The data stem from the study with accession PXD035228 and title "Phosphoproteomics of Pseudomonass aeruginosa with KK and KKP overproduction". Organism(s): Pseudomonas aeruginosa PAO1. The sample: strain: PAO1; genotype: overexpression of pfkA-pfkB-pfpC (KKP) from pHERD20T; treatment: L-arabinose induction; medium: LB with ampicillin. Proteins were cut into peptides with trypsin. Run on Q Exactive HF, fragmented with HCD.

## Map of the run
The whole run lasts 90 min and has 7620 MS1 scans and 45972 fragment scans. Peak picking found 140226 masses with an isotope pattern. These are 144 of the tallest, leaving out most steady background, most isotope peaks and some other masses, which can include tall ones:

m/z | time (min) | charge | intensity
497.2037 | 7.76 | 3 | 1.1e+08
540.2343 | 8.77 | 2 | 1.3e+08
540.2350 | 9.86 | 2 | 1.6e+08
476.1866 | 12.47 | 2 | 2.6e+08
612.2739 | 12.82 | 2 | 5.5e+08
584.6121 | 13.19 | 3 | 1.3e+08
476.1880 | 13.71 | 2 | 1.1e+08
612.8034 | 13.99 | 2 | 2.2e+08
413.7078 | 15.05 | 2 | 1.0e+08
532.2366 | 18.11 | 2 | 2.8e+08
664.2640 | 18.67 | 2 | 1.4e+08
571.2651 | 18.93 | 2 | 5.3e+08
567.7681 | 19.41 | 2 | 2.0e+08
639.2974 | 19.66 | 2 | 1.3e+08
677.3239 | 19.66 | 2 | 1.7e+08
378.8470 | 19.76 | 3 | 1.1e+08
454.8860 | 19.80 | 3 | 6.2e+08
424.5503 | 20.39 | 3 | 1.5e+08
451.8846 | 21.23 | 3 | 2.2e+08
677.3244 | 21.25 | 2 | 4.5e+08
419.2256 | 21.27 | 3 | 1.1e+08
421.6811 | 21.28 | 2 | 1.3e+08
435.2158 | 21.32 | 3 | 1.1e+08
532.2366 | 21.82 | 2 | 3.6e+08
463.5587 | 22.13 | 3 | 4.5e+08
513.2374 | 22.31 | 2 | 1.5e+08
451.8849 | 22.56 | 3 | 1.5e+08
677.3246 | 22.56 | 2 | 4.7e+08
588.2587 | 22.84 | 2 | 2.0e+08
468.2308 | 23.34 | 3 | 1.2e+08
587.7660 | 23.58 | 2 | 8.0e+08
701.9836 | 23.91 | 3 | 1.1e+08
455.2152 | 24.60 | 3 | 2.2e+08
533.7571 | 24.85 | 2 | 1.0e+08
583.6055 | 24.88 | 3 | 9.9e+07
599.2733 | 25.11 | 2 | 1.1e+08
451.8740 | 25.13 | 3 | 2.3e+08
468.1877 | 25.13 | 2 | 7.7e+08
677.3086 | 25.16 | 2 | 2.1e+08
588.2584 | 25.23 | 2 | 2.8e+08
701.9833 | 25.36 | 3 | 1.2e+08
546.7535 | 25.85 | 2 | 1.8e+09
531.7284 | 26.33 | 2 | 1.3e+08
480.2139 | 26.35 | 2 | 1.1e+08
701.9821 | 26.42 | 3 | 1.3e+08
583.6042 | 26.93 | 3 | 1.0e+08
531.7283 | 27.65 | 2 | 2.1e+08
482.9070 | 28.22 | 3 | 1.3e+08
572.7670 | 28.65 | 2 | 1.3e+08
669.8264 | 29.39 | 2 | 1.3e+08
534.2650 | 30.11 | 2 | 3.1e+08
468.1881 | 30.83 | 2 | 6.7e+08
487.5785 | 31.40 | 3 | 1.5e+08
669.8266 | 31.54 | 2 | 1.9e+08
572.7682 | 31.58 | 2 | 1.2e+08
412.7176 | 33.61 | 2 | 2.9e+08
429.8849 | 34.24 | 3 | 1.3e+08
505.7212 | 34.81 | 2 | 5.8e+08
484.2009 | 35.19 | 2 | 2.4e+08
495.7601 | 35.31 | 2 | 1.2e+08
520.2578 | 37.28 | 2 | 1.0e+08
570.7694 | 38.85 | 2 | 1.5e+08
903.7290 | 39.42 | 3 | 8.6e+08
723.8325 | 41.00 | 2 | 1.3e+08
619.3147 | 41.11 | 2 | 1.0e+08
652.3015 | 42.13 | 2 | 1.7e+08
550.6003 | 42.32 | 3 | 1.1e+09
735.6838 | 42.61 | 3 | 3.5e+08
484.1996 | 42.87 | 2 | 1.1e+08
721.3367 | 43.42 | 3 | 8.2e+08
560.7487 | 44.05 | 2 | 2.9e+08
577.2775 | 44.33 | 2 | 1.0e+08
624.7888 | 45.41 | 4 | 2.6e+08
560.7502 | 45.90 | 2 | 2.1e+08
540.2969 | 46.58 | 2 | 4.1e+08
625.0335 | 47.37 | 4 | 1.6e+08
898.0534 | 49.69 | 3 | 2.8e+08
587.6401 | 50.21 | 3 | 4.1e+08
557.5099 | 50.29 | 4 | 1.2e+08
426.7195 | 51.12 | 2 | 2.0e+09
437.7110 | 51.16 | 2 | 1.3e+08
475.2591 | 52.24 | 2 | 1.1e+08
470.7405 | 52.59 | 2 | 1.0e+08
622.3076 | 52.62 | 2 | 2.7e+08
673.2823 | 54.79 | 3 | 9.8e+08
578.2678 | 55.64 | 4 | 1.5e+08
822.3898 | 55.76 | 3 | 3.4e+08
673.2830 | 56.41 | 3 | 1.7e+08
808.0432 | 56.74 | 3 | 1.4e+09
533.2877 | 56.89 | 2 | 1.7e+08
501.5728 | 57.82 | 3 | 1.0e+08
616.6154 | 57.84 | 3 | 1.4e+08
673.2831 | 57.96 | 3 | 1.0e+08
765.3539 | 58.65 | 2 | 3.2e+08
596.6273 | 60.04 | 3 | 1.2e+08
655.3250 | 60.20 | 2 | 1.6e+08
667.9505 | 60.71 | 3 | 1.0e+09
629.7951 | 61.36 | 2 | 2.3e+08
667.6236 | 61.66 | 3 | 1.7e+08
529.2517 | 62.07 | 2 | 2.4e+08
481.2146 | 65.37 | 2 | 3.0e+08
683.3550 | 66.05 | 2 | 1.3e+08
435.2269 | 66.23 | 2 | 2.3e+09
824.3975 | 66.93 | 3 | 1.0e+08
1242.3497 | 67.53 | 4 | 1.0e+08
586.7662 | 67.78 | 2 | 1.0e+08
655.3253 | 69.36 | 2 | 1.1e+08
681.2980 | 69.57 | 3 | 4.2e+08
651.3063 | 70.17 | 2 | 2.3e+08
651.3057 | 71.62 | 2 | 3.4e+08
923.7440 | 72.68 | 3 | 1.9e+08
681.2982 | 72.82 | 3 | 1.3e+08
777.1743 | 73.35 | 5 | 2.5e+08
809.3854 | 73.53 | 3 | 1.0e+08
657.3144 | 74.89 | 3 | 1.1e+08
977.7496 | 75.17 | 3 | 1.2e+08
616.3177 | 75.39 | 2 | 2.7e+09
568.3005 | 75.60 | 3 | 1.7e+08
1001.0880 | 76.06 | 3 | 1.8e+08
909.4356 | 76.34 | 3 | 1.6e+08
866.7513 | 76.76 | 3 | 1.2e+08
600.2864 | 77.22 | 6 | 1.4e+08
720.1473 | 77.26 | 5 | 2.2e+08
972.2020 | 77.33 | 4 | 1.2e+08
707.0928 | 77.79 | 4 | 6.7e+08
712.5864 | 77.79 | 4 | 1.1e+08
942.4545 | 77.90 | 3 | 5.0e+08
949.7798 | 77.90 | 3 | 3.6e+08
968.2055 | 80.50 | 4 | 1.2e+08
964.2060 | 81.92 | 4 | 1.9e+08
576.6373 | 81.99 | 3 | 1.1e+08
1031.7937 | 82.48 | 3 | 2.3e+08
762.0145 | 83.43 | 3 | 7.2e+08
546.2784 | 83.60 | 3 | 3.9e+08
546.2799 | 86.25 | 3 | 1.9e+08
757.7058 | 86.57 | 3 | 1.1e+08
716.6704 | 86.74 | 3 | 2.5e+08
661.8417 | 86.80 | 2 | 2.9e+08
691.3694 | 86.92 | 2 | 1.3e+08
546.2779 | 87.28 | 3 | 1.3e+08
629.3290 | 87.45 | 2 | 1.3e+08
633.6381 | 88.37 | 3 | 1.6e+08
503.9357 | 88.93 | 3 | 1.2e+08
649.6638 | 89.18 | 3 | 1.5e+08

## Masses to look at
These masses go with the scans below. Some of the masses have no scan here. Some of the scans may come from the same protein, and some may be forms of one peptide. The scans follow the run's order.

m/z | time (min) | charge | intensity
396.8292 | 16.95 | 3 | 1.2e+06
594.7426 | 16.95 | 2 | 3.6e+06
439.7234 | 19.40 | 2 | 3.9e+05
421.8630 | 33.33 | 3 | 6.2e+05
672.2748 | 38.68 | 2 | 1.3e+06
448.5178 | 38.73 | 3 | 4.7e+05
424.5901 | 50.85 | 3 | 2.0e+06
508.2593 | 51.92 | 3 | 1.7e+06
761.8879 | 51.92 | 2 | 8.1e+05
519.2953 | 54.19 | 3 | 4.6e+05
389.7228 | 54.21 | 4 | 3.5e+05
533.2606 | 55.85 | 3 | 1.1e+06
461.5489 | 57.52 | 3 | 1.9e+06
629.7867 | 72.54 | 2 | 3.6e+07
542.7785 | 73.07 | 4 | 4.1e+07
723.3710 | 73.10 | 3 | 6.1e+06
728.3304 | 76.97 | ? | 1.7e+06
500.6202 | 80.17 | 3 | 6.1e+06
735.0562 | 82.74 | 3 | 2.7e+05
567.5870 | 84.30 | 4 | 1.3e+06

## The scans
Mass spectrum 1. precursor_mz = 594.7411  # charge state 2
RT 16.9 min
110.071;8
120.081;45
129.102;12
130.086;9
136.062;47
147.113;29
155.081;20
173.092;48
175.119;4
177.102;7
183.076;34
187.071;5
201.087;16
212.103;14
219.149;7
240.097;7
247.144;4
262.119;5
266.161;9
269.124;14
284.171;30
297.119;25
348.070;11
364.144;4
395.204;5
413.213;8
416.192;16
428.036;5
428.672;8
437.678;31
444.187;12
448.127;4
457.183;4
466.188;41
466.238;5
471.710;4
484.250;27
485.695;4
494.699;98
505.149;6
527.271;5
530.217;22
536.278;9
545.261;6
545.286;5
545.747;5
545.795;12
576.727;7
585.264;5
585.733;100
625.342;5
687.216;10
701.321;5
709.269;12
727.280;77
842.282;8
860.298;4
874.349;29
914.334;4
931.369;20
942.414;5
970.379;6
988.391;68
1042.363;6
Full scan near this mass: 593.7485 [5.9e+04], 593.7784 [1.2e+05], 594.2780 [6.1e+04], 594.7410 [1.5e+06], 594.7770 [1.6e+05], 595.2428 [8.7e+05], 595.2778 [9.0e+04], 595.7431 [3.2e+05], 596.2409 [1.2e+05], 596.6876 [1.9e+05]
Top hit: EAGGFY(ph)AEHK
How sure: 0.99
Lower-ranked matches: -
Source protein: Nucleoside diphosphate kinase (ndk, Q59636)
Assignments: 110.071 = H immonium | 120.081 = F immonium | 129.102 = y1-H2O | 130.086 = y1-NH3 | 147.113 = y1 | 173.092 = a2 | 183.076 = b2-H2O | 201.087 = b2 | 240.097 = b3-H2O | 262.119 = internal GGF | 266.161 = y2-H2O | 284.171 = y2 | 297.119 = b4-H2O | 364.144 = y5++ | 395.204 = y3-H2O | 413.213 = y3 | 428.672 = y6-H2O++ | 437.678 = y6++ | 444.187 = b5-H2O | 448.127 = internal GFY(ph) | 457.183 = y7-H2O++ | 466.188 = y7++ | 466.238 = y4-H2O | 484.250 = y4 | 485.695 = y8-H2O++ | 494.699 = y8++ | 505.149 = internal GGFY(ph) | 530.217 = y9++ | 545.747 = precursor-H3PO4++ | 585.733 = precursor-H2O++ | 687.216 = b6-H2O | 709.269 = y5-H2O | 727.280 = y5 | 874.349 = y6 | 914.334 = y7-NH3 | 931.369 = y7 | 970.379 = y8-H2O | 988.391 = y8 | 1042.363 = b9

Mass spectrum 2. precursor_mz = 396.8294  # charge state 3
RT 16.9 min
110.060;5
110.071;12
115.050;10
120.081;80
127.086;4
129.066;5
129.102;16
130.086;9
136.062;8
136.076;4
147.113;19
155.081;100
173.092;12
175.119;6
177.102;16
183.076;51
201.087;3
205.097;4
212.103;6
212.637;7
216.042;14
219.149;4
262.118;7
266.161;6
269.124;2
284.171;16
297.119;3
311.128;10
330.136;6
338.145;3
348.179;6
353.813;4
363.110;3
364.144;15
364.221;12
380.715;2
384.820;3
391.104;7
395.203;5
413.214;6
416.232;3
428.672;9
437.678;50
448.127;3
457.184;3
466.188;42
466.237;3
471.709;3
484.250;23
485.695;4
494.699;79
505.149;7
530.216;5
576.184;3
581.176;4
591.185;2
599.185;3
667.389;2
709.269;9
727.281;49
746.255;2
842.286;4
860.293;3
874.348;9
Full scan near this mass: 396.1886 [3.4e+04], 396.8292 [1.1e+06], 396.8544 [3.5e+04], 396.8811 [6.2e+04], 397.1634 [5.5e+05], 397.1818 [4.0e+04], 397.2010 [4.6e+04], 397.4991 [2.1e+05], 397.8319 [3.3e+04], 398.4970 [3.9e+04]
The same neutral mass as scan 1, at another charge and at about the same time. Recurring here: scan 1's y4, y5, y5++, y6, y6++, y7++, y8++ and y9++.
Top hit: EAGGFY(ph)AEHK
How sure: 0.99
Lower-ranked matches: -
Source protein: Nucleoside diphosphate kinase (ndk, Q59636)
Assignments: 110.071 = H immonium | 115.050 = internal GG | 120.081 = F immonium | 129.066 = internal AG | 129.102 = y1-H2O | 130.086 = y1-NH3 | 136.076 = Y immonium | 147.113 = y1 | 173.092 = a2 | 177.102 = internal GF-CO | 183.076 = b2-H2O | 201.087 = b2 | 205.097 = internal GF | 216.042 = Y(ph) immonium | 262.118 = internal GGF | 266.161 = y2-H2O | 284.171 = y2 | 297.119 = b4-H2O | 311.128 = y7+++ | 330.136 = y8+++ | 338.145 = internal AEH | 353.813 = y9+++ | 363.110 = internal FY(ph)-CO | 364.144 = y5++ | 391.104 = internal FY(ph) | 395.203 = y3-H2O | 413.214 = y3 | 428.672 = y6-H2O++ | 437.678 = y6++ | 448.127 = internal GFY(ph) | 457.184 = y7-H2O++ | 466.188 = y7++ | 466.237 = y4-H2O | 484.250 = y4 | 485.695 = y8-H2O++ | 494.699 = y8++ | 505.149 = internal GGFY(ph) | 530.216 = y9++ | 581.176 = internal Y(ph)AEH | 591.185 = internal FY(ph)AE | 709.269 = y5-H2O | 727.281 = y5 | 874.348 = y6

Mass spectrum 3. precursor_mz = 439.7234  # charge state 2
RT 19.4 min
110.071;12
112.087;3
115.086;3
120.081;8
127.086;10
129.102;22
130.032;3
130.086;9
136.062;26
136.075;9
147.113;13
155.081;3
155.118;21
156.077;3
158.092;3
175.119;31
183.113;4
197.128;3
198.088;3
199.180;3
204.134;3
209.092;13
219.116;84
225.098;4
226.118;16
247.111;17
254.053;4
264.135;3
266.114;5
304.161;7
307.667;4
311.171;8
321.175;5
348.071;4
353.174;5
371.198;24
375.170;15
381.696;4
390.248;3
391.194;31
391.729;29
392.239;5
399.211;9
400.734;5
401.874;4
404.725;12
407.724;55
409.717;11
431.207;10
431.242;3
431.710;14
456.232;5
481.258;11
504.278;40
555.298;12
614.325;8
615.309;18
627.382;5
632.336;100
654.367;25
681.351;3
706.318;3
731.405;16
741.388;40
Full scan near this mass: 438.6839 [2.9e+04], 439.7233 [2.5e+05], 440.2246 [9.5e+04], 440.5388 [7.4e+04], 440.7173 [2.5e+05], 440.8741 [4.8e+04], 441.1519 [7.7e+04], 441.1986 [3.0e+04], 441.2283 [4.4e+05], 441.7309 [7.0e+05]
Top hit: M(ox)VQLSER
How sure: 0.99
Lower-ranked matches: -
Source protein: Nucleoside diphosphate kinase (ndk, Q59636)
Assignments: 112.087 = R-NH3 immonium | 158.092 = y1-NH3 | 175.119 = y1 | 183.113 = b2-CH4SO | 219.116 = a2 | 247.111 = b2 | 304.161 = y2 | 307.667 = y5-H2O++ | 311.171 = b3-CH4SO | 375.170 = b3 | 391.194 = y3 | 407.724 = precursor-CH4SO++ | 431.207 = precursor-NH3++ | 504.278 = y4 | 614.325 = y5-H2O | 615.309 = y5-NH3 | 632.336 = y5 | 731.405 = y6

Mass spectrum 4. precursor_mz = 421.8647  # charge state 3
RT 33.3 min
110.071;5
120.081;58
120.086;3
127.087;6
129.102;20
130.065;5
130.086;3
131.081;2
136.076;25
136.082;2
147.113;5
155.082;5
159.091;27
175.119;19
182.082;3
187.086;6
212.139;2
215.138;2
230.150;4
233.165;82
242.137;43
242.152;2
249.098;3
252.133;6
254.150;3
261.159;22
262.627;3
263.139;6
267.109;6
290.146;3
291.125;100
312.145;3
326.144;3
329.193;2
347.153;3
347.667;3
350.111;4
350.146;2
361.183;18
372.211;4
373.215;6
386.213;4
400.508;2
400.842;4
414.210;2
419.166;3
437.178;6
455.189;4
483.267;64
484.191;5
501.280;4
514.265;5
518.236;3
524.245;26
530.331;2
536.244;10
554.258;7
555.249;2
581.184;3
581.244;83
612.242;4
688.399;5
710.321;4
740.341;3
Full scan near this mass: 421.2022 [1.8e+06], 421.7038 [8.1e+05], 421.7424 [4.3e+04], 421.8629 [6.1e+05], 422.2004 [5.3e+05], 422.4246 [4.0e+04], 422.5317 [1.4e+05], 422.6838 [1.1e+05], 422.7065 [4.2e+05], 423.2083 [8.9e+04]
Top hit: EHTSVWYADR
How sure: 0.99
Lower-ranked matches: -
Source protein: Small ribosomal subunit protein uS3 (rpsC, Q9HWE1)
Assignments: 110.071 = H immonium | 136.076 = Y immonium | 159.091 = W immonium | 175.119 = y1 | 249.098 = b2-H2O | 262.627 = y4++ | 267.109 = b2 | 290.146 = y2 | 326.144 = internal HTS | 347.153 = y5-NH3++ | 350.146 = b3-H2O | 361.183 = y3 | 437.178 = b4-H2O | 455.189 = b4 | 524.245 = y4 | 536.244 = b5-H2O | 554.258 = b5 | 710.321 = y5 | 740.341 = b6

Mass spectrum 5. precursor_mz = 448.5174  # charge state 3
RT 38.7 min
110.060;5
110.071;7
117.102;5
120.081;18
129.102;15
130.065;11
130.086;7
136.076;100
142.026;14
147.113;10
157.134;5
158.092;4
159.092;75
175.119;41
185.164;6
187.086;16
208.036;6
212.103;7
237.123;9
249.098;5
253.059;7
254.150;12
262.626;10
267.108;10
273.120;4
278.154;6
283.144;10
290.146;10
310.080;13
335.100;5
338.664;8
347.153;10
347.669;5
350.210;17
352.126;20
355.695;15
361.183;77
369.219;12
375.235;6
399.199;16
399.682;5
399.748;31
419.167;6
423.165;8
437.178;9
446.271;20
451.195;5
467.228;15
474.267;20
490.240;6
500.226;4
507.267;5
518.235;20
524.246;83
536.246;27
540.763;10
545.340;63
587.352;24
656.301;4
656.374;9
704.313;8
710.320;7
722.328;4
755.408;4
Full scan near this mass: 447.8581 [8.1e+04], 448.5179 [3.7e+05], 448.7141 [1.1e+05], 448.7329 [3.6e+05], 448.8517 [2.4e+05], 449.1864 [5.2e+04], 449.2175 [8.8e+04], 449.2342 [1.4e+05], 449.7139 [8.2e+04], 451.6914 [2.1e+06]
Compared with scan 4, the neutral mass is about 79.96 Da heavier. The peaks in common include that scan's b2, y1, y2, y3, y4, y4++ and y5.
Top hit: EHTS(ph)VWYADR
How sure: 0.65
Lower-ranked matches: EHT(ph)SVWYADR [0.30]
Source protein: Small ribosomal subunit protein uS3 (rpsC, Q9HWE1)
Assignments, taking the likeliest candidate: 110.071 = H immonium | 136.076 = Y immonium | 158.092 = y1-NH3 | 159.092 = W immonium | 175.119 = y1 | 249.098 = b2-H2O | 262.626 = y4++ | 267.108 = b2 | 273.120 = y2-NH3 | 290.146 = y2 | 347.153 = y5-NH3++ | 361.183 = y3 | 437.178 = b4-H3PO4 | 524.246 = y4 | 536.246 = b5-H3PO4 | 710.320 = y5 | 722.328 = b6-H3PO4

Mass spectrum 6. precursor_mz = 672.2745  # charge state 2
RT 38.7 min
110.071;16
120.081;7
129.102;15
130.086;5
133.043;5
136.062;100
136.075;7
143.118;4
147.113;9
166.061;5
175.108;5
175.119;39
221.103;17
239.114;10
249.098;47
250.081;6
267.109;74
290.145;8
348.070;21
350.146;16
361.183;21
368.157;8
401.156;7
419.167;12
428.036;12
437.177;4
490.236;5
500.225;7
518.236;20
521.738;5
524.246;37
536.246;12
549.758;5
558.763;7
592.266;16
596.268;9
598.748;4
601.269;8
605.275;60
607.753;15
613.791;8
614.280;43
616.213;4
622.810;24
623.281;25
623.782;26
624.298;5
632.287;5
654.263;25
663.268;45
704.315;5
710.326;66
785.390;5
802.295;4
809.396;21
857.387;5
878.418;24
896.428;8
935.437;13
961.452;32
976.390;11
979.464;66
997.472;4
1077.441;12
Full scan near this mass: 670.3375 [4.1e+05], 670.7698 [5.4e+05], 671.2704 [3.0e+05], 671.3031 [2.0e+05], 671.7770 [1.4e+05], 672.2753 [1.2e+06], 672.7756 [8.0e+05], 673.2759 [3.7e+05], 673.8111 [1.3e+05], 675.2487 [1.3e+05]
Compared with scan 4, this peptide measures about 79.96 Da heavier. The peaks in common include scan 4's b2, y1, y2, y3, y4 and y5.
Top hit: EHTS(ph)VWYADR
How sure: 0.98
Lower-ranked matches: -
Source protein: Small ribosomal subunit protein uS3 (rpsC, Q9HWE1)
Assignments: 110.071 = H immonium | 136.075 = Y immonium | 175.119 = y1 | 239.114 = a2 | 249.098 = b2-H2O | 267.109 = b2 | 290.145 = y2 | 350.146 = b3-H2O | 361.183 = y3 | 368.157 = b3 | 437.177 = b4-H3PO4 | 490.236 = y8-H3PO4++ | 524.246 = y4 | 536.246 = b5-H3PO4 | 558.763 = y9-H3PO4++ | 598.748 = y9-H2O++ | 607.753 = y9++ | 616.213 = b5-H2O | 623.281 = precursor-H3PO4++ | 623.782 = precursor-H3PO4++ M+1 | 663.268 = precursor-H2O++ | 710.326 = y5 | 802.295 = b6-H2O | 809.396 = y6 | 878.418 = y7-H3PO4 | 976.390 = y7 | 979.464 = y8-H3PO4 | 1077.441 = y8

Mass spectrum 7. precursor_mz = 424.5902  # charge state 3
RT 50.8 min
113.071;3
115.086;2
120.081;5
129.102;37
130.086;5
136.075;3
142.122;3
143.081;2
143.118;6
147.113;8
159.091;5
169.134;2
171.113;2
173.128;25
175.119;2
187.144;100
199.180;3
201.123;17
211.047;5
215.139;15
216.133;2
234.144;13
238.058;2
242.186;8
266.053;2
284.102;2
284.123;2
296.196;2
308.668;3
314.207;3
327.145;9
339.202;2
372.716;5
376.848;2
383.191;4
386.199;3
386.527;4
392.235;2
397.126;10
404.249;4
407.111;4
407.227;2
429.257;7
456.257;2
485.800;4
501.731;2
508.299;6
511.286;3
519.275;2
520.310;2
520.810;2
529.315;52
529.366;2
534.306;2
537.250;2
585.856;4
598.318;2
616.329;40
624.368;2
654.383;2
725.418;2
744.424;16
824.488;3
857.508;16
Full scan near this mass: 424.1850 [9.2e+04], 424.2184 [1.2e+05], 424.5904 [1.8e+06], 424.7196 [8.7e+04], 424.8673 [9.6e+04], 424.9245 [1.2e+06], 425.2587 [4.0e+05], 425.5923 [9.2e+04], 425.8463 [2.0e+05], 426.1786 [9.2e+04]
Top hit: TLSIIKPDAVSK
How sure: 0.99
Lower-ranked matches: -
Source protein: Nucleoside diphosphate kinase (ndk, Q59636)
Assignments: 129.102 = y1-H2O | 130.086 = y1-NH3 | 143.118 = internal AV-CO | 147.113 = y1 | 171.113 = internal AV | 173.128 = internal LS-CO | 187.144 = a2 | 201.123 = internal LS | 215.139 = b2 | 216.133 = y2-H2O | 234.144 = y2 | 242.186 = internal IK | 284.123 = internal PDA | 296.196 = internal LSI-H2O | 308.668 = y6++ | 314.207 = internal LSI | 372.716 = y7++ | 383.191 = internal PDAV | 404.249 = y4 | 429.257 = y8++ | 485.800 = y9++ | 519.275 = y5 | 520.310 = y10-H2O++ | 520.810 = y10-H2O++ M+1 | 529.315 = y10++ | 585.856 = y11++ | 598.318 = y6-H2O | 616.329 = y6 | 744.424 = y7 | 857.508 = y8

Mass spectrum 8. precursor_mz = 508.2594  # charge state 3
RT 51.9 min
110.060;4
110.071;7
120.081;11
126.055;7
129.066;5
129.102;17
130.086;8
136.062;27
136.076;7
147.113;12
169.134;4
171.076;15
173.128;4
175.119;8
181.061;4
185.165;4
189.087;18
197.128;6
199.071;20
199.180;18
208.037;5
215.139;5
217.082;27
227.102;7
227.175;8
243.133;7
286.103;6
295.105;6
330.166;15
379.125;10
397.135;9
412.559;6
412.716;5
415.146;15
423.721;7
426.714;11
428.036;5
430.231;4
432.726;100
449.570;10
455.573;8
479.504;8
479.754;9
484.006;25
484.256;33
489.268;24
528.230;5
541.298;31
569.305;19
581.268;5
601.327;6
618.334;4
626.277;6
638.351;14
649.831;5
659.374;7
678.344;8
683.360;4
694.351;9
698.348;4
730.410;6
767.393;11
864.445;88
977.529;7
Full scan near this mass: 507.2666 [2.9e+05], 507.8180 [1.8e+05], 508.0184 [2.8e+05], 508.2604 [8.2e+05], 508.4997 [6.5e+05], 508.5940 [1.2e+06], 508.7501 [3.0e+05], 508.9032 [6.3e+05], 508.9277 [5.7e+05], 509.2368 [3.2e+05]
Top hit: ESSEIIPEFKSEK
How sure: 0.99
Lower-ranked matches: -
Source protein: Putative 2C-like protein phosphatase (PA4673.14, C6JW52)
Assignments: 120.081 = F immonium | 129.102 = y1-H2O | 130.086 = y1-NH3 | 147.113 = y1 | 189.087 = a2 | 199.071 = b2-H2O | 199.180 = internal II-CO | 215.139 = internal EI-CO | 217.082 = b2 | 227.102 = internal PE | 227.175 = internal II | 243.133 = internal EI | 286.103 = b3-H2O | 330.166 = internal SEI | 415.146 = b4-H2O | 423.721 = y7-H2O++ | 432.726 = y7++ | 489.268 = y8++ | 528.230 = b5-H2O | 601.327 = y10-H2O++ | 638.351 = y5 | 767.393 = y6 | 864.445 = y7 | 977.529 = y8

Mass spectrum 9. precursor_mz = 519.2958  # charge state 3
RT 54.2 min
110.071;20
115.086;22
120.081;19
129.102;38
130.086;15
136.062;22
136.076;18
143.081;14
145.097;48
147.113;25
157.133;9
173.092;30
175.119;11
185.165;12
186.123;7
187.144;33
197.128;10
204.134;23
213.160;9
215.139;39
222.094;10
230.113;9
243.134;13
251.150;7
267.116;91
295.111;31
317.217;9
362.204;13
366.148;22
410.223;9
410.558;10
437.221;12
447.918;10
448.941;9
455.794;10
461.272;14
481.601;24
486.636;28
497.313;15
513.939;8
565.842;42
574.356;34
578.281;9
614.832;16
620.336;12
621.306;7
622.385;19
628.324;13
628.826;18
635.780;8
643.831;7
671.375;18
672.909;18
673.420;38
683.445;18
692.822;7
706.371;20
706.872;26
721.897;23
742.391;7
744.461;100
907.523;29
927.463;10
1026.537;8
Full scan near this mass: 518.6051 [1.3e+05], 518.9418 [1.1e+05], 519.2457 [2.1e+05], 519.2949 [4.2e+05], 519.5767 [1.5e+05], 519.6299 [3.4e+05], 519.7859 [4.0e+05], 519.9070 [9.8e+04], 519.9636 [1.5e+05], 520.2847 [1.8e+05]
Top hit: ITIHT(ph)ARPGIVIGK
How sure: 0.99
Lower-ranked matches: -
Source protein: Small ribosomal subunit protein uS3 (rpsC, Q9HWE1)
Assignments: 110.071 = H immonium | 129.102 = y1-H2O | 130.086 = y1-NH3 | 147.113 = y1 | 186.123 = y2-H2O | 187.144 = a2 | 197.128 = b2-H2O | 204.134 = y2 | 215.139 = b2 | 317.217 = y3 | 410.223 = y11+++ | 410.558 = y11+++ M+1 | 437.221 = b7++ | 447.918 = y12+++ | 455.794 = y9++ | 481.601 = y13+++ | 486.636 = precursor-H3PO4+++ | 497.313 = y10-H3PO4++ | 565.842 = y11-H3PO4++ | 614.832 = y11++ | 620.336 = b11++ | 622.385 = y12-H3PO4++ | 671.375 = y12++ | 672.909 = y13-H3PO4++ | 683.445 = y7 | 721.897 = y13++
Likely co-fragmented peptide: MYAVIVTGGK, 2+, precursor 519.79. Ions: 295.111 = b2 | 362.204 = y4 | 366.148 = b3 | 461.272 = y5 | 574.356 = y6 | 673.420 = y7 | 744.461 = y8 | 907.523 = y9

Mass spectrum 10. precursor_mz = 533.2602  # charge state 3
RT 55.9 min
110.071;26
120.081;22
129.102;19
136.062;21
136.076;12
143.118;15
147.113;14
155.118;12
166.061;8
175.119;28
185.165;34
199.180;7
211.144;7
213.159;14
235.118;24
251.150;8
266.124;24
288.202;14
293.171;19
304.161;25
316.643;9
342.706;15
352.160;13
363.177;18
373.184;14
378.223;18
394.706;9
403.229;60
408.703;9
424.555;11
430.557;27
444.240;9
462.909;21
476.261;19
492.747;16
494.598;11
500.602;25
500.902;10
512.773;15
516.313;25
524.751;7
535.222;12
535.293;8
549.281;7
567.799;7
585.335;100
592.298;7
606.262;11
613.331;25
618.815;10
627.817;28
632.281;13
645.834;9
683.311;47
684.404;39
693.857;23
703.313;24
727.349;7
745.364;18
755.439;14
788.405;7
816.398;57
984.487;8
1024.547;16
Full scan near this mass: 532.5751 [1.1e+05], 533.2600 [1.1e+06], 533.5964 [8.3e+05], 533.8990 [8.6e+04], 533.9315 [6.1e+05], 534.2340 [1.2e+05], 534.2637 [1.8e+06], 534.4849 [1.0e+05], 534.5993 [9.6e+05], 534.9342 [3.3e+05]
Top hit: IPHQPGDAVS(ph)LVER
How sure: 0.99
Lower-ranked matches: -
Source protein: DUF484 family protein (PA5279, G3XD70)
Assignments: 110.071 = H immonium | 175.119 = y1 | 185.165 = internal LV-CO | 211.144 = b2 | 213.159 = internal LV | 235.118 = internal PH | 266.124 = internal HQ | 293.171 = y5-H3PO4++ | 304.161 = y2 | 342.706 = y6-H3PO4++ | 363.177 = internal PHQ | 373.184 = b7++ | 378.223 = y7-H3PO4++ | 403.229 = y3 | 408.703 = b8++ | 476.261 = b4 | 492.747 = b10-H3PO4++ | 500.602 = precursor-H3PO4+++ | 512.773 = y10-H3PO4++ | 516.313 = y4 | 585.335 = y5-H3PO4 | 632.281 = internal PHQPGD | 683.311 = y5 | 684.404 = y6-H3PO4 | 693.857 = y13-H3PO4++ | 727.349 = b7-H2O | 745.364 = b7 | 755.439 = y7-H3PO4 | 788.405 = a8 | 816.398 = b8 | 984.487 = b10-H3PO4 | 1024.547 = y10-H3PO4

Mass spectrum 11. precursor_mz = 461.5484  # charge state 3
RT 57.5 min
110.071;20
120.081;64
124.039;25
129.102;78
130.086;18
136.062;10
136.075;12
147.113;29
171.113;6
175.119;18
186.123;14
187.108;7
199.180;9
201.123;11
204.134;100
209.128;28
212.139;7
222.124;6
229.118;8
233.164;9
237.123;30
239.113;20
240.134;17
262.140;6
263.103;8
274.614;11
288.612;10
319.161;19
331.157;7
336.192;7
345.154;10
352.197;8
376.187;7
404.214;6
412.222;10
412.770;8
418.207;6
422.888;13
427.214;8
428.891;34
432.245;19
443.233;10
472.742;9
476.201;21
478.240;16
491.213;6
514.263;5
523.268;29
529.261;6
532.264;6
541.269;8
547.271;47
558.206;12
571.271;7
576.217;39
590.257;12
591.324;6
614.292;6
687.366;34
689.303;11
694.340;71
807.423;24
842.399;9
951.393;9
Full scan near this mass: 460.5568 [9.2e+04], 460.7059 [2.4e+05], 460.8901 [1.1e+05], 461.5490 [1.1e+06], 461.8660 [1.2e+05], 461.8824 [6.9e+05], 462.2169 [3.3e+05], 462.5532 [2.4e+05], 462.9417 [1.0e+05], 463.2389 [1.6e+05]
Top hit: (ac)-S(ph)KTHLFDLDGK
How sure: 0.90
Lower-ranked matches: (ac)-SKT(ph)HLFDLDGK [0.10]
Source protein: Probable short-chain dehydrogenase (PA1828, Q9I2R7)
Assignments, taking the likeliest candidate: 110.071 = H immonium | 120.081 = F immonium | 129.102 = y1-H2O | 130.086 = y1-NH3 | 147.113 = y1 | 186.123 = y2-H2O | 187.108 = y2-NH3 | 201.123 = internal DL-CO | 204.134 = y2 | 229.118 = internal DL | 239.113 = internal TH | 240.134 = b2-H3PO4 | 263.103 = internal FD | 288.612 = b4++ | 319.161 = y3 | 345.154 = b5++ | 352.197 = internal THL | 376.187 = internal LFD | 404.214 = y7++ | 427.214 = b7-H3PO4++ | 428.891 = precursor-H3PO4+++ | 432.245 = y4 | 472.742 = y8++ | 476.201 = b7++ | 478.240 = b4-H3PO4 | 491.213 = internal FDLD | 514.263 = y9-H2O++ | 523.268 = y9++ | 529.261 = y5-H2O | 541.269 = b9-H3PO4++ | 547.271 = y5 | 558.206 = b4-H2O | 576.217 = b4 | 590.257 = b9++ | 591.324 = b5-H3PO4 | 689.303 = b5 | 694.340 = y6 | 807.423 = y7 | 951.393 = b7

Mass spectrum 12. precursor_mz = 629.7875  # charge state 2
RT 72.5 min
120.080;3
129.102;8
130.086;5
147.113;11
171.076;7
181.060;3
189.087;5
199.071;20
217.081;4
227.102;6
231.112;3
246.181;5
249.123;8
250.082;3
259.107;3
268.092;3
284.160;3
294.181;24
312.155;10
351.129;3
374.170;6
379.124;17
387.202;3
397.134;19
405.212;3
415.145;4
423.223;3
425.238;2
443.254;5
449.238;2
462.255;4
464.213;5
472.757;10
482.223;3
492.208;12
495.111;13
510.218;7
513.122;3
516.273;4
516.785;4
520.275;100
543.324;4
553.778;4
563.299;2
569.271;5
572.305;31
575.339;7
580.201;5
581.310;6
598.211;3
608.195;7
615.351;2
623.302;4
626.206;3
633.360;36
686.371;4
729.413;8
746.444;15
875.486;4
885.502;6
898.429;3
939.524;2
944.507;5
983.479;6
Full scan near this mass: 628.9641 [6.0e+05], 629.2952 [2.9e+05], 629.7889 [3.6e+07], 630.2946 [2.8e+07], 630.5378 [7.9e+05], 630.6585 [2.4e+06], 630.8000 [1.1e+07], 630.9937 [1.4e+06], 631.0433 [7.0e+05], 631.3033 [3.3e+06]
Top hit: ESS(ph)EIIPEFK
How sure: 0.98
Lower-ranked matches: -
Source protein: Putative 2C-like protein phosphatase (PA4673.14, C6JW52)
Assignments: 120.080 = F immonium | 129.102 = y1-H2O | 130.086 = y1-NH3 | 147.113 = y1 | 189.087 = a2 | 199.071 = b2-H2O | 217.081 = b2 | 227.102 = internal PE | 294.181 = y2 | 374.170 = internal PEF | 405.212 = y3-H2O | 415.145 = b4-H3PO4 | 423.223 = y3 | 472.757 = y8-H3PO4++ | 495.111 = b4-H2O | 513.122 = b4 | 516.273 = y9-H3PO4++ | 520.275 = y4 | 598.211 = a5 | 608.195 = b5-H2O | 615.351 = y5-H2O | 626.206 = b5 | 633.360 = y5 | 729.413 = y6-NH3 | 746.444 = y6 | 875.486 = y7 | 944.507 = y8-H3PO4

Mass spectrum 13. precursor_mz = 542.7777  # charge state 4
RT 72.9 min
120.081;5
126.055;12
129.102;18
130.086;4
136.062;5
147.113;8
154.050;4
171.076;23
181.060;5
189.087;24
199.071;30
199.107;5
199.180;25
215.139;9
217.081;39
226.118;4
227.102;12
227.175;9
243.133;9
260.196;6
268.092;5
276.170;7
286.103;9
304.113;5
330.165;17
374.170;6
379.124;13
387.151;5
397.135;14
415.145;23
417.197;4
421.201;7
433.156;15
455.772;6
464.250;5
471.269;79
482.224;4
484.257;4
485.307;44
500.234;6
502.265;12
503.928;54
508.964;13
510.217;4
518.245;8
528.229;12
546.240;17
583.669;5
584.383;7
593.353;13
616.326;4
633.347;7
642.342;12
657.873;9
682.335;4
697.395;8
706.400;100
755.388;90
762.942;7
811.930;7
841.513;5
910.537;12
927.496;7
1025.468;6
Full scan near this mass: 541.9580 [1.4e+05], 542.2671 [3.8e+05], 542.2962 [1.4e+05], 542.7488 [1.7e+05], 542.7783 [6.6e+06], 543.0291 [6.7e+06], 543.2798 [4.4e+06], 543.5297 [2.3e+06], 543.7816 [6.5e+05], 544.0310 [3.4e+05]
Relative to scan 8, the neutral mass is about 645.33 Da heavier. Shared peaks include scan 8's b2 and y1. Moved by the same mass, divided by the ion's charge: scan 8's y7++ to 755.388 (y12++ here), y8++ to 811.930 (y13++ here).
Top hit: ESSEIIPEFKS(ph)EKVPQLK
How sure: 0.99
Lower-ranked matches: -
Source protein: Putative 2C-like protein phosphatase (PA4673.14, C6JW52)
Assignments: 120.081 = F immonium | 129.102 = y1-H2O | 130.086 = y1-NH3 | 147.113 = y1 | 189.087 = a2 | 199.071 = b2-H2O | 199.107 = internal PE-CO | 199.180 = internal II-CO | 215.139 = internal EI-CO | 217.081 = b2 | 226.118 = internal PQ | 227.102 = internal PE | 227.175 = internal II | 243.133 = internal EI | 260.196 = y2 | 276.170 = internal FK | 286.103 = b3-H2O | 304.113 = b3 | 330.165 = internal SEI | 374.170 = internal PEF | 415.145 = b4-H2O | 417.197 = internal SSEI | 433.156 = b4 | 455.772 = y8-H3PO4++ | 485.307 = y4 | 502.265 = internal PEFK | 503.928 = y12+++ | 518.245 = a5 | 528.229 = b5-H2O | 546.240 = b5 | 593.353 = y10-H3PO4++ | 642.342 = y10++ | 657.873 = y11-H3PO4++ | 706.400 = y12-H3PO4++ | 755.388 = y12++ | 762.942 = y13-H3PO4++ | 811.930 = y13++ | 841.513 = y7 | 910.537 = y8-H3PO4

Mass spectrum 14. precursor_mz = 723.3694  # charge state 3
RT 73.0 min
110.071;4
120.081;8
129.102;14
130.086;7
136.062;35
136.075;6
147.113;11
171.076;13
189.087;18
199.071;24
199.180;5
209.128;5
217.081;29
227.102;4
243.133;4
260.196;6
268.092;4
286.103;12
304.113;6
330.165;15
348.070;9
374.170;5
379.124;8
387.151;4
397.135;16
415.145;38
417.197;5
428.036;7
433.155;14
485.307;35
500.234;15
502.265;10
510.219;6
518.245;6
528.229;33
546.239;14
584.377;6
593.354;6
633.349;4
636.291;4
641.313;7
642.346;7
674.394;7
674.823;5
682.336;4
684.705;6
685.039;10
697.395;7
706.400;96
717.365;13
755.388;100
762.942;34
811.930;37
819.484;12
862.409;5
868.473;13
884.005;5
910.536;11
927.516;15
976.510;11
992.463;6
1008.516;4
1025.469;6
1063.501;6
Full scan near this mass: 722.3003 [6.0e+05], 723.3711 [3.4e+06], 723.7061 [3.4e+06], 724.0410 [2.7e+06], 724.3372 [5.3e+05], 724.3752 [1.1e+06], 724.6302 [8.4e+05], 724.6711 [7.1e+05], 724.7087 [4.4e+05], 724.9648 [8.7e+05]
Same neutral mass as scan 13, in a different charge state and at about the same time. Recurring here: that scan's b4, b5, y1, y2, y4, y10++, y12++ and y13++.
Top hit: ESSEIIPEFKS(ph)EKVPQLK
How sure: 0.99
Lower-ranked matches: -
Source protein: Putative 2C-like protein phosphatase (PA4673.14, C6JW52)
Assignments: 120.081 = F immonium | 129.102 = y1-H2O | 130.086 = y1-NH3 | 147.113 = y1 | 189.087 = a2 | 199.071 = b2-H2O | 217.081 = b2 | 227.102 = internal PE | 243.133 = internal EI | 260.196 = y2 | 286.103 = b3-H2O | 304.113 = b3 | 330.165 = internal SEI | 374.170 = internal PEF | 415.145 = b4-H2O | 417.197 = internal SSEI | 433.155 = b4 | 485.307 = y4 | 502.265 = internal PEFK | 518.245 = a5 | 528.229 = b5-H2O | 546.239 = b5 | 584.377 = y5 | 593.354 = y10-H3PO4++ | 641.313 = b6-H2O | 642.346 = y10++ | 706.400 = y12-H3PO4++ | 717.365 = precursor-H2O+++ | 755.388 = y12++ | 762.942 = y13-H3PO4++ | 811.930 = y13++ | 819.484 = y14-H3PO4++ | 868.473 = y14++ | 884.005 = y15-H3PO4++ | 910.536 = y8-H3PO4 | 927.516 = y16-H3PO4++ | 976.510 = y16++ | 1008.516 = y8

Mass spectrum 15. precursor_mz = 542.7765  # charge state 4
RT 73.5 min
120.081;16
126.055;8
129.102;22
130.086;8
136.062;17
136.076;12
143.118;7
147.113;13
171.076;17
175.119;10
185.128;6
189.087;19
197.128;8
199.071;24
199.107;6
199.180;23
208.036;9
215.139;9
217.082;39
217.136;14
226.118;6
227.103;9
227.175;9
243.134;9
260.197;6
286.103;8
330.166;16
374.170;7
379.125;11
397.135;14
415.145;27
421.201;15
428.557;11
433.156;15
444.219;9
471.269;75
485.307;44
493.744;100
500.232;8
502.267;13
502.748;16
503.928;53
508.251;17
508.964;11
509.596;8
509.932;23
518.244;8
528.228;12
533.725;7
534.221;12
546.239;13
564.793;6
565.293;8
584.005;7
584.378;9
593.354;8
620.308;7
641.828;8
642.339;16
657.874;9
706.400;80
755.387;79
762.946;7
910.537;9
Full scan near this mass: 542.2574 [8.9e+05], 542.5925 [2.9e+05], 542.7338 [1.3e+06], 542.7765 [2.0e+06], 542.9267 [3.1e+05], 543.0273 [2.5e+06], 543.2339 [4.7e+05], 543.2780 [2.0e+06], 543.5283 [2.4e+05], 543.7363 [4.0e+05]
The same precursor as scan 13. Shared peaks include that scan's b4, b5, y1, y2, y4, y10++, y12++ and y12+++.
Top hit: ESSEIIPEFKS(ph)EKVPQLK
How sure: 0.99
Lower-ranked matches: -
Source protein: Putative 2C-like protein phosphatase (PA4673.14, C6JW52)
Assignments: 120.081 = F immonium | 129.102 = y1-H2O | 130.086 = y1-NH3 | 147.113 = y1 | 189.087 = a2 | 197.128 = internal VP | 199.071 = b2-H2O | 199.107 = internal PE-CO | 199.180 = internal II-CO | 215.139 = internal EI-CO | 217.082 = b2 | 226.118 = internal PQ | 227.103 = internal PE | 227.175 = internal II | 243.134 = internal EI | 260.197 = y2 | 286.103 = b3-H2O | 330.166 = internal SEI | 374.170 = internal PEF | 415.145 = b4-H2O | 433.156 = b4 | 485.307 = y4 | 502.267 = internal PEFK | 503.928 = y12+++ | 518.244 = a5 | 528.228 = b5-H2O | 546.239 = b5 | 584.378 = y5 | 593.354 = y10-H3PO4++ | 642.339 = y10++ | 657.874 = y11-H3PO4++ | 706.400 = y12-H3PO4++ | 755.387 = y12++ | 762.946 = y13-H3PO4++ | 910.537 = y8-H3PO4

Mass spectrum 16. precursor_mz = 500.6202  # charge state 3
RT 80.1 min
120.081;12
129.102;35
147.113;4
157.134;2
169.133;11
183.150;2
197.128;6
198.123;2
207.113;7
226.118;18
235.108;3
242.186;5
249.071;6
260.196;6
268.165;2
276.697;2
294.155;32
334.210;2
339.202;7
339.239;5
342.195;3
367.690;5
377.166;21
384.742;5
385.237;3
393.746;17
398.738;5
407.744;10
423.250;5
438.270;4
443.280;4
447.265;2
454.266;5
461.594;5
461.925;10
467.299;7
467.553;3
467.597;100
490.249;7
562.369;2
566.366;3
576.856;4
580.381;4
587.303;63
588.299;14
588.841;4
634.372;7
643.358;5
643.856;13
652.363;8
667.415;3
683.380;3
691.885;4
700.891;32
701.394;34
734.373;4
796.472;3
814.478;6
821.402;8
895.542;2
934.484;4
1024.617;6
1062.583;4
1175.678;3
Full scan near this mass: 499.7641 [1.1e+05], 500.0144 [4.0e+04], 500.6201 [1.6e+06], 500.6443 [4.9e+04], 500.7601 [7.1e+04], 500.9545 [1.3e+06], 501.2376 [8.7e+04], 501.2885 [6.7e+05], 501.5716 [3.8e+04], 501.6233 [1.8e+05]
Top hit: VPQLKISFPIKDD
How sure: 0.99
Lower-ranked matches: -
Source protein: Putative 2C-like protein phosphatase (PA4673.14, C6JW52)
Assignments: 120.081 = F immonium | 169.133 = a2 | 197.128 = b2 | 198.123 = internal PQ-CO | 207.113 = internal SF-CO | 226.118 = internal PQ | 235.108 = internal SF | 242.186 = internal LK | 249.071 = y2 | 294.155 = y5++ | 339.202 = internal PQL | 339.239 = internal PIK | 367.690 = y6++ | 377.166 = y3 | 438.270 = b4 | 454.266 = internal PIKD | 467.299 = internal PQLK | 467.597 = y12+++ | 490.249 = y4 | 566.366 = b5 | 580.381 = internal PQLKI | 587.303 = y5 | 643.358 = y11-H2O++ | 643.856 = y11-NH3++ | 652.363 = y11++ | 667.415 = internal PQLKIS | 691.885 = y12-H2O++ | 700.891 = y12++ | 701.394 = y12++ M+1 | 734.373 = y6 | 821.402 = y7 | 895.542 = b8-H2O | 934.484 = y8 | 1062.583 = y9

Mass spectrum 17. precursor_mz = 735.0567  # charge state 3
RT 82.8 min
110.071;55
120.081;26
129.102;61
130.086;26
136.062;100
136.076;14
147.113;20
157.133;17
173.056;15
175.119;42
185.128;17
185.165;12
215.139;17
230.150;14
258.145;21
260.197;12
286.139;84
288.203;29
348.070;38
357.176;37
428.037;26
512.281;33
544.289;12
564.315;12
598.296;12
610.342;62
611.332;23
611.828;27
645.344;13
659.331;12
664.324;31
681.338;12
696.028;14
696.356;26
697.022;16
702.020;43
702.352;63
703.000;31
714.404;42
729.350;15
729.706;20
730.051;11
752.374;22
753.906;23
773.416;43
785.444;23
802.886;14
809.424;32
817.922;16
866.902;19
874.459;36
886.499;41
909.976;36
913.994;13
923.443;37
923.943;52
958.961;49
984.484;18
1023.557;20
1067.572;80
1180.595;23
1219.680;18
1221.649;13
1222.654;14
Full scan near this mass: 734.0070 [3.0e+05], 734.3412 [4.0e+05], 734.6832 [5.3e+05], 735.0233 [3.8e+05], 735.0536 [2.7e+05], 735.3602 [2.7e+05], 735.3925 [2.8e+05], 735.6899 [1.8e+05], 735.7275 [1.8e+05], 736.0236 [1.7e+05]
Top hit: (pyro)-QDLTKQMGVPVHINIEEIR
How sure: 0.90
Lower-ranked matches: -
Source protein: Small ribosomal subunit protein uS3 (rpsC, Q9HWE1)
Assignments: 110.071 = H immonium | 175.119 = y1 | 288.203 = y2 | 357.176 = internal NIE | 512.281 = y8++ | 610.342 = y10++ | 659.331 = b12++ | 753.906 = y13++ | 773.416 = y6 | 809.424 = y14-NH3++ | 886.499 = y7 | 984.484 = b9 | 1023.557 = y8 | 1180.595 = b11 | 1219.680 = y10

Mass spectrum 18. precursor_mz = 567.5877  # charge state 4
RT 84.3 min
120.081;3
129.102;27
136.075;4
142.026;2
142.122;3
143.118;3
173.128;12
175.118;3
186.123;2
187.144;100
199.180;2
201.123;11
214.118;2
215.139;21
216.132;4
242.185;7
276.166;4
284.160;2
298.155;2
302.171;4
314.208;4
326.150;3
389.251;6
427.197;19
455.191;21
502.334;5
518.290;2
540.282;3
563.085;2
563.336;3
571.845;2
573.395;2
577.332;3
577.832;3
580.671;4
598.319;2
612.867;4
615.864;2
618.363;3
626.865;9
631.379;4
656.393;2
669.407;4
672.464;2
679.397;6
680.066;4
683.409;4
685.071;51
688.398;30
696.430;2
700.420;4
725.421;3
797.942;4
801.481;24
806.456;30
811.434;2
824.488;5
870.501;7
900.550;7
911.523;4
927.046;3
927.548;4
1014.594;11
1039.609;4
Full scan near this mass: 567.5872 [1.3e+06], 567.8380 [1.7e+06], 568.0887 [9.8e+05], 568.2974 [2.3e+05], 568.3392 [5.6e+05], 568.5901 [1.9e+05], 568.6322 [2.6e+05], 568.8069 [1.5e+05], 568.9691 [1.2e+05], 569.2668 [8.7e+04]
Relative to scan 7, this peptide measures about 995.57 Da heavier. Shared peaks include that scan's b2. Shifted by that mass, divided by the ion's charge: scan 7's y6++ to 806.456 (y15++ here), y7++ to 870.501 (y16++ here), y8++ to 927.046 (y17++ here).
Top hit: TLSIIKPDAVSKNVIGEILTR
How sure: 0.99
Lower-ranked matches: -
Source protein: Nucleoside diphosphate kinase (ndk, Q59636)
Assignments: 173.128 = internal LS-CO | 175.118 = y1 | 186.123 = y3-H2O++ | 187.144 = a2 | 201.123 = internal LS | 214.118 = internal NV | 215.139 = b2 | 216.132 = internal SK | 242.185 = internal IK | 276.166 = y2 | 284.160 = b3-H2O | 302.171 = b3 | 314.208 = internal LSI | 389.251 = y3 | 502.334 = y4 | 563.085 = precursor-H2O++++ | 563.336 = precursor-H2O++++ M+1 | 571.845 = y10++ | 580.671 = y16+++ | 598.319 = internal PDAVSK | 618.363 = y17+++ | 631.379 = y5 | 685.071 = y19+++ | 688.398 = y6 | 700.420 = y13++ | 725.421 = b14-NH3++ | 797.942 = y15-NH3++ | 801.481 = y7 | 806.456 = y15++ | 870.501 = y16++ | 900.550 = y8 | 927.046 = y17++ | 927.548 = y17++ M+1 | 1014.594 = y9

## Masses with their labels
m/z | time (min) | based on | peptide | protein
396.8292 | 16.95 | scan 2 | EAGGFY(ph)AEHK | ndk
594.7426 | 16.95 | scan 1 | EAGGFY(ph)AEHK | ndk
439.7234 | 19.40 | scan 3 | M(ox)VQLSER | ndk
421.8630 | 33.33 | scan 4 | EHTSVWYADR | rpsC
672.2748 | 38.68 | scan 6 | EHTS(ph)VWYADR | rpsC
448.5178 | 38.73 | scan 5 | EHTS(ph)VWYADR (site uncertain) | rpsC
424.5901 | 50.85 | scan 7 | TLSIIKPDAVSK | ndk
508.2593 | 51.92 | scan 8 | ESSEIIPEFKSEK | Putative 2C-like protein phosphatase (C6JW52)
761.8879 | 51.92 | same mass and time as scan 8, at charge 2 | ESSEIIPEFKSEK | Putative 2C-like protein phosphatase (C6JW52)
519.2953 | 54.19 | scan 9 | ITIHT(ph)ARPGIVIGK | rpsC
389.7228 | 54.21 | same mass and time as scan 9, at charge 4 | ITIHT(ph)ARPGIVIGK | rpsC
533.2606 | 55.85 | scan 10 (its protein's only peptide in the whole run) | IPHQPGDAVS(ph)LVER | DUF484 family protein (G3XD70) (rests on one peptide)
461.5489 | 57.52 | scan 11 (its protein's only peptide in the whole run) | (ac)-S(ph)KTHLFDLDGK (site uncertain) | Probable short-chain dehydrogenase (Q9I2R7) (rests on one peptide)
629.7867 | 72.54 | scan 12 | ESS(ph)EIIPEFK | Putative 2C-like protein phosphatase (C6JW52)
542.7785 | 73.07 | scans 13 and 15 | ESSEIIPEFKS(ph)EKVPQLK | Putative 2C-like protein phosphatase (C6JW52)
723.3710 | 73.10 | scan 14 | ESSEIIPEFKS(ph)EKVPQLK | Putative 2C-like protein phosphatase (C6JW52)
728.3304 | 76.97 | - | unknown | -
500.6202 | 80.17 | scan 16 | VPQLKISFPIKDD | Putative 2C-like protein phosphatase (C6JW52)
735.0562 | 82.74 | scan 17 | (pyro)-QDLTKQMGVPVHINIEEIR | rpsC
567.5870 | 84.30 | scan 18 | TLSIIKPDAVSKNVIGEILTR | ndk

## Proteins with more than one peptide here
- Scans 1, 2, 3, 7 and 18: 4 peptides of Nucleoside diphosphate kinase (ndk, Q59636). These scans cover residues 6-26 and 39-55 of its 143 residues.
- Scans 4, 5, 6, 9 and 17: 3 peptides of Small ribosomal subunit protein uS3 (rpsC, Q9HWE1). These scans cover residues 17-26, 66-79 and 89-107 of its 228 residues.
- Scans 8, 12, 13, 14, 15 and 16: 4 peptides of Putative 2C-like protein phosphatase (PA4673.14, C6JW52). These scans cover residues 340-365 of its 365 residues.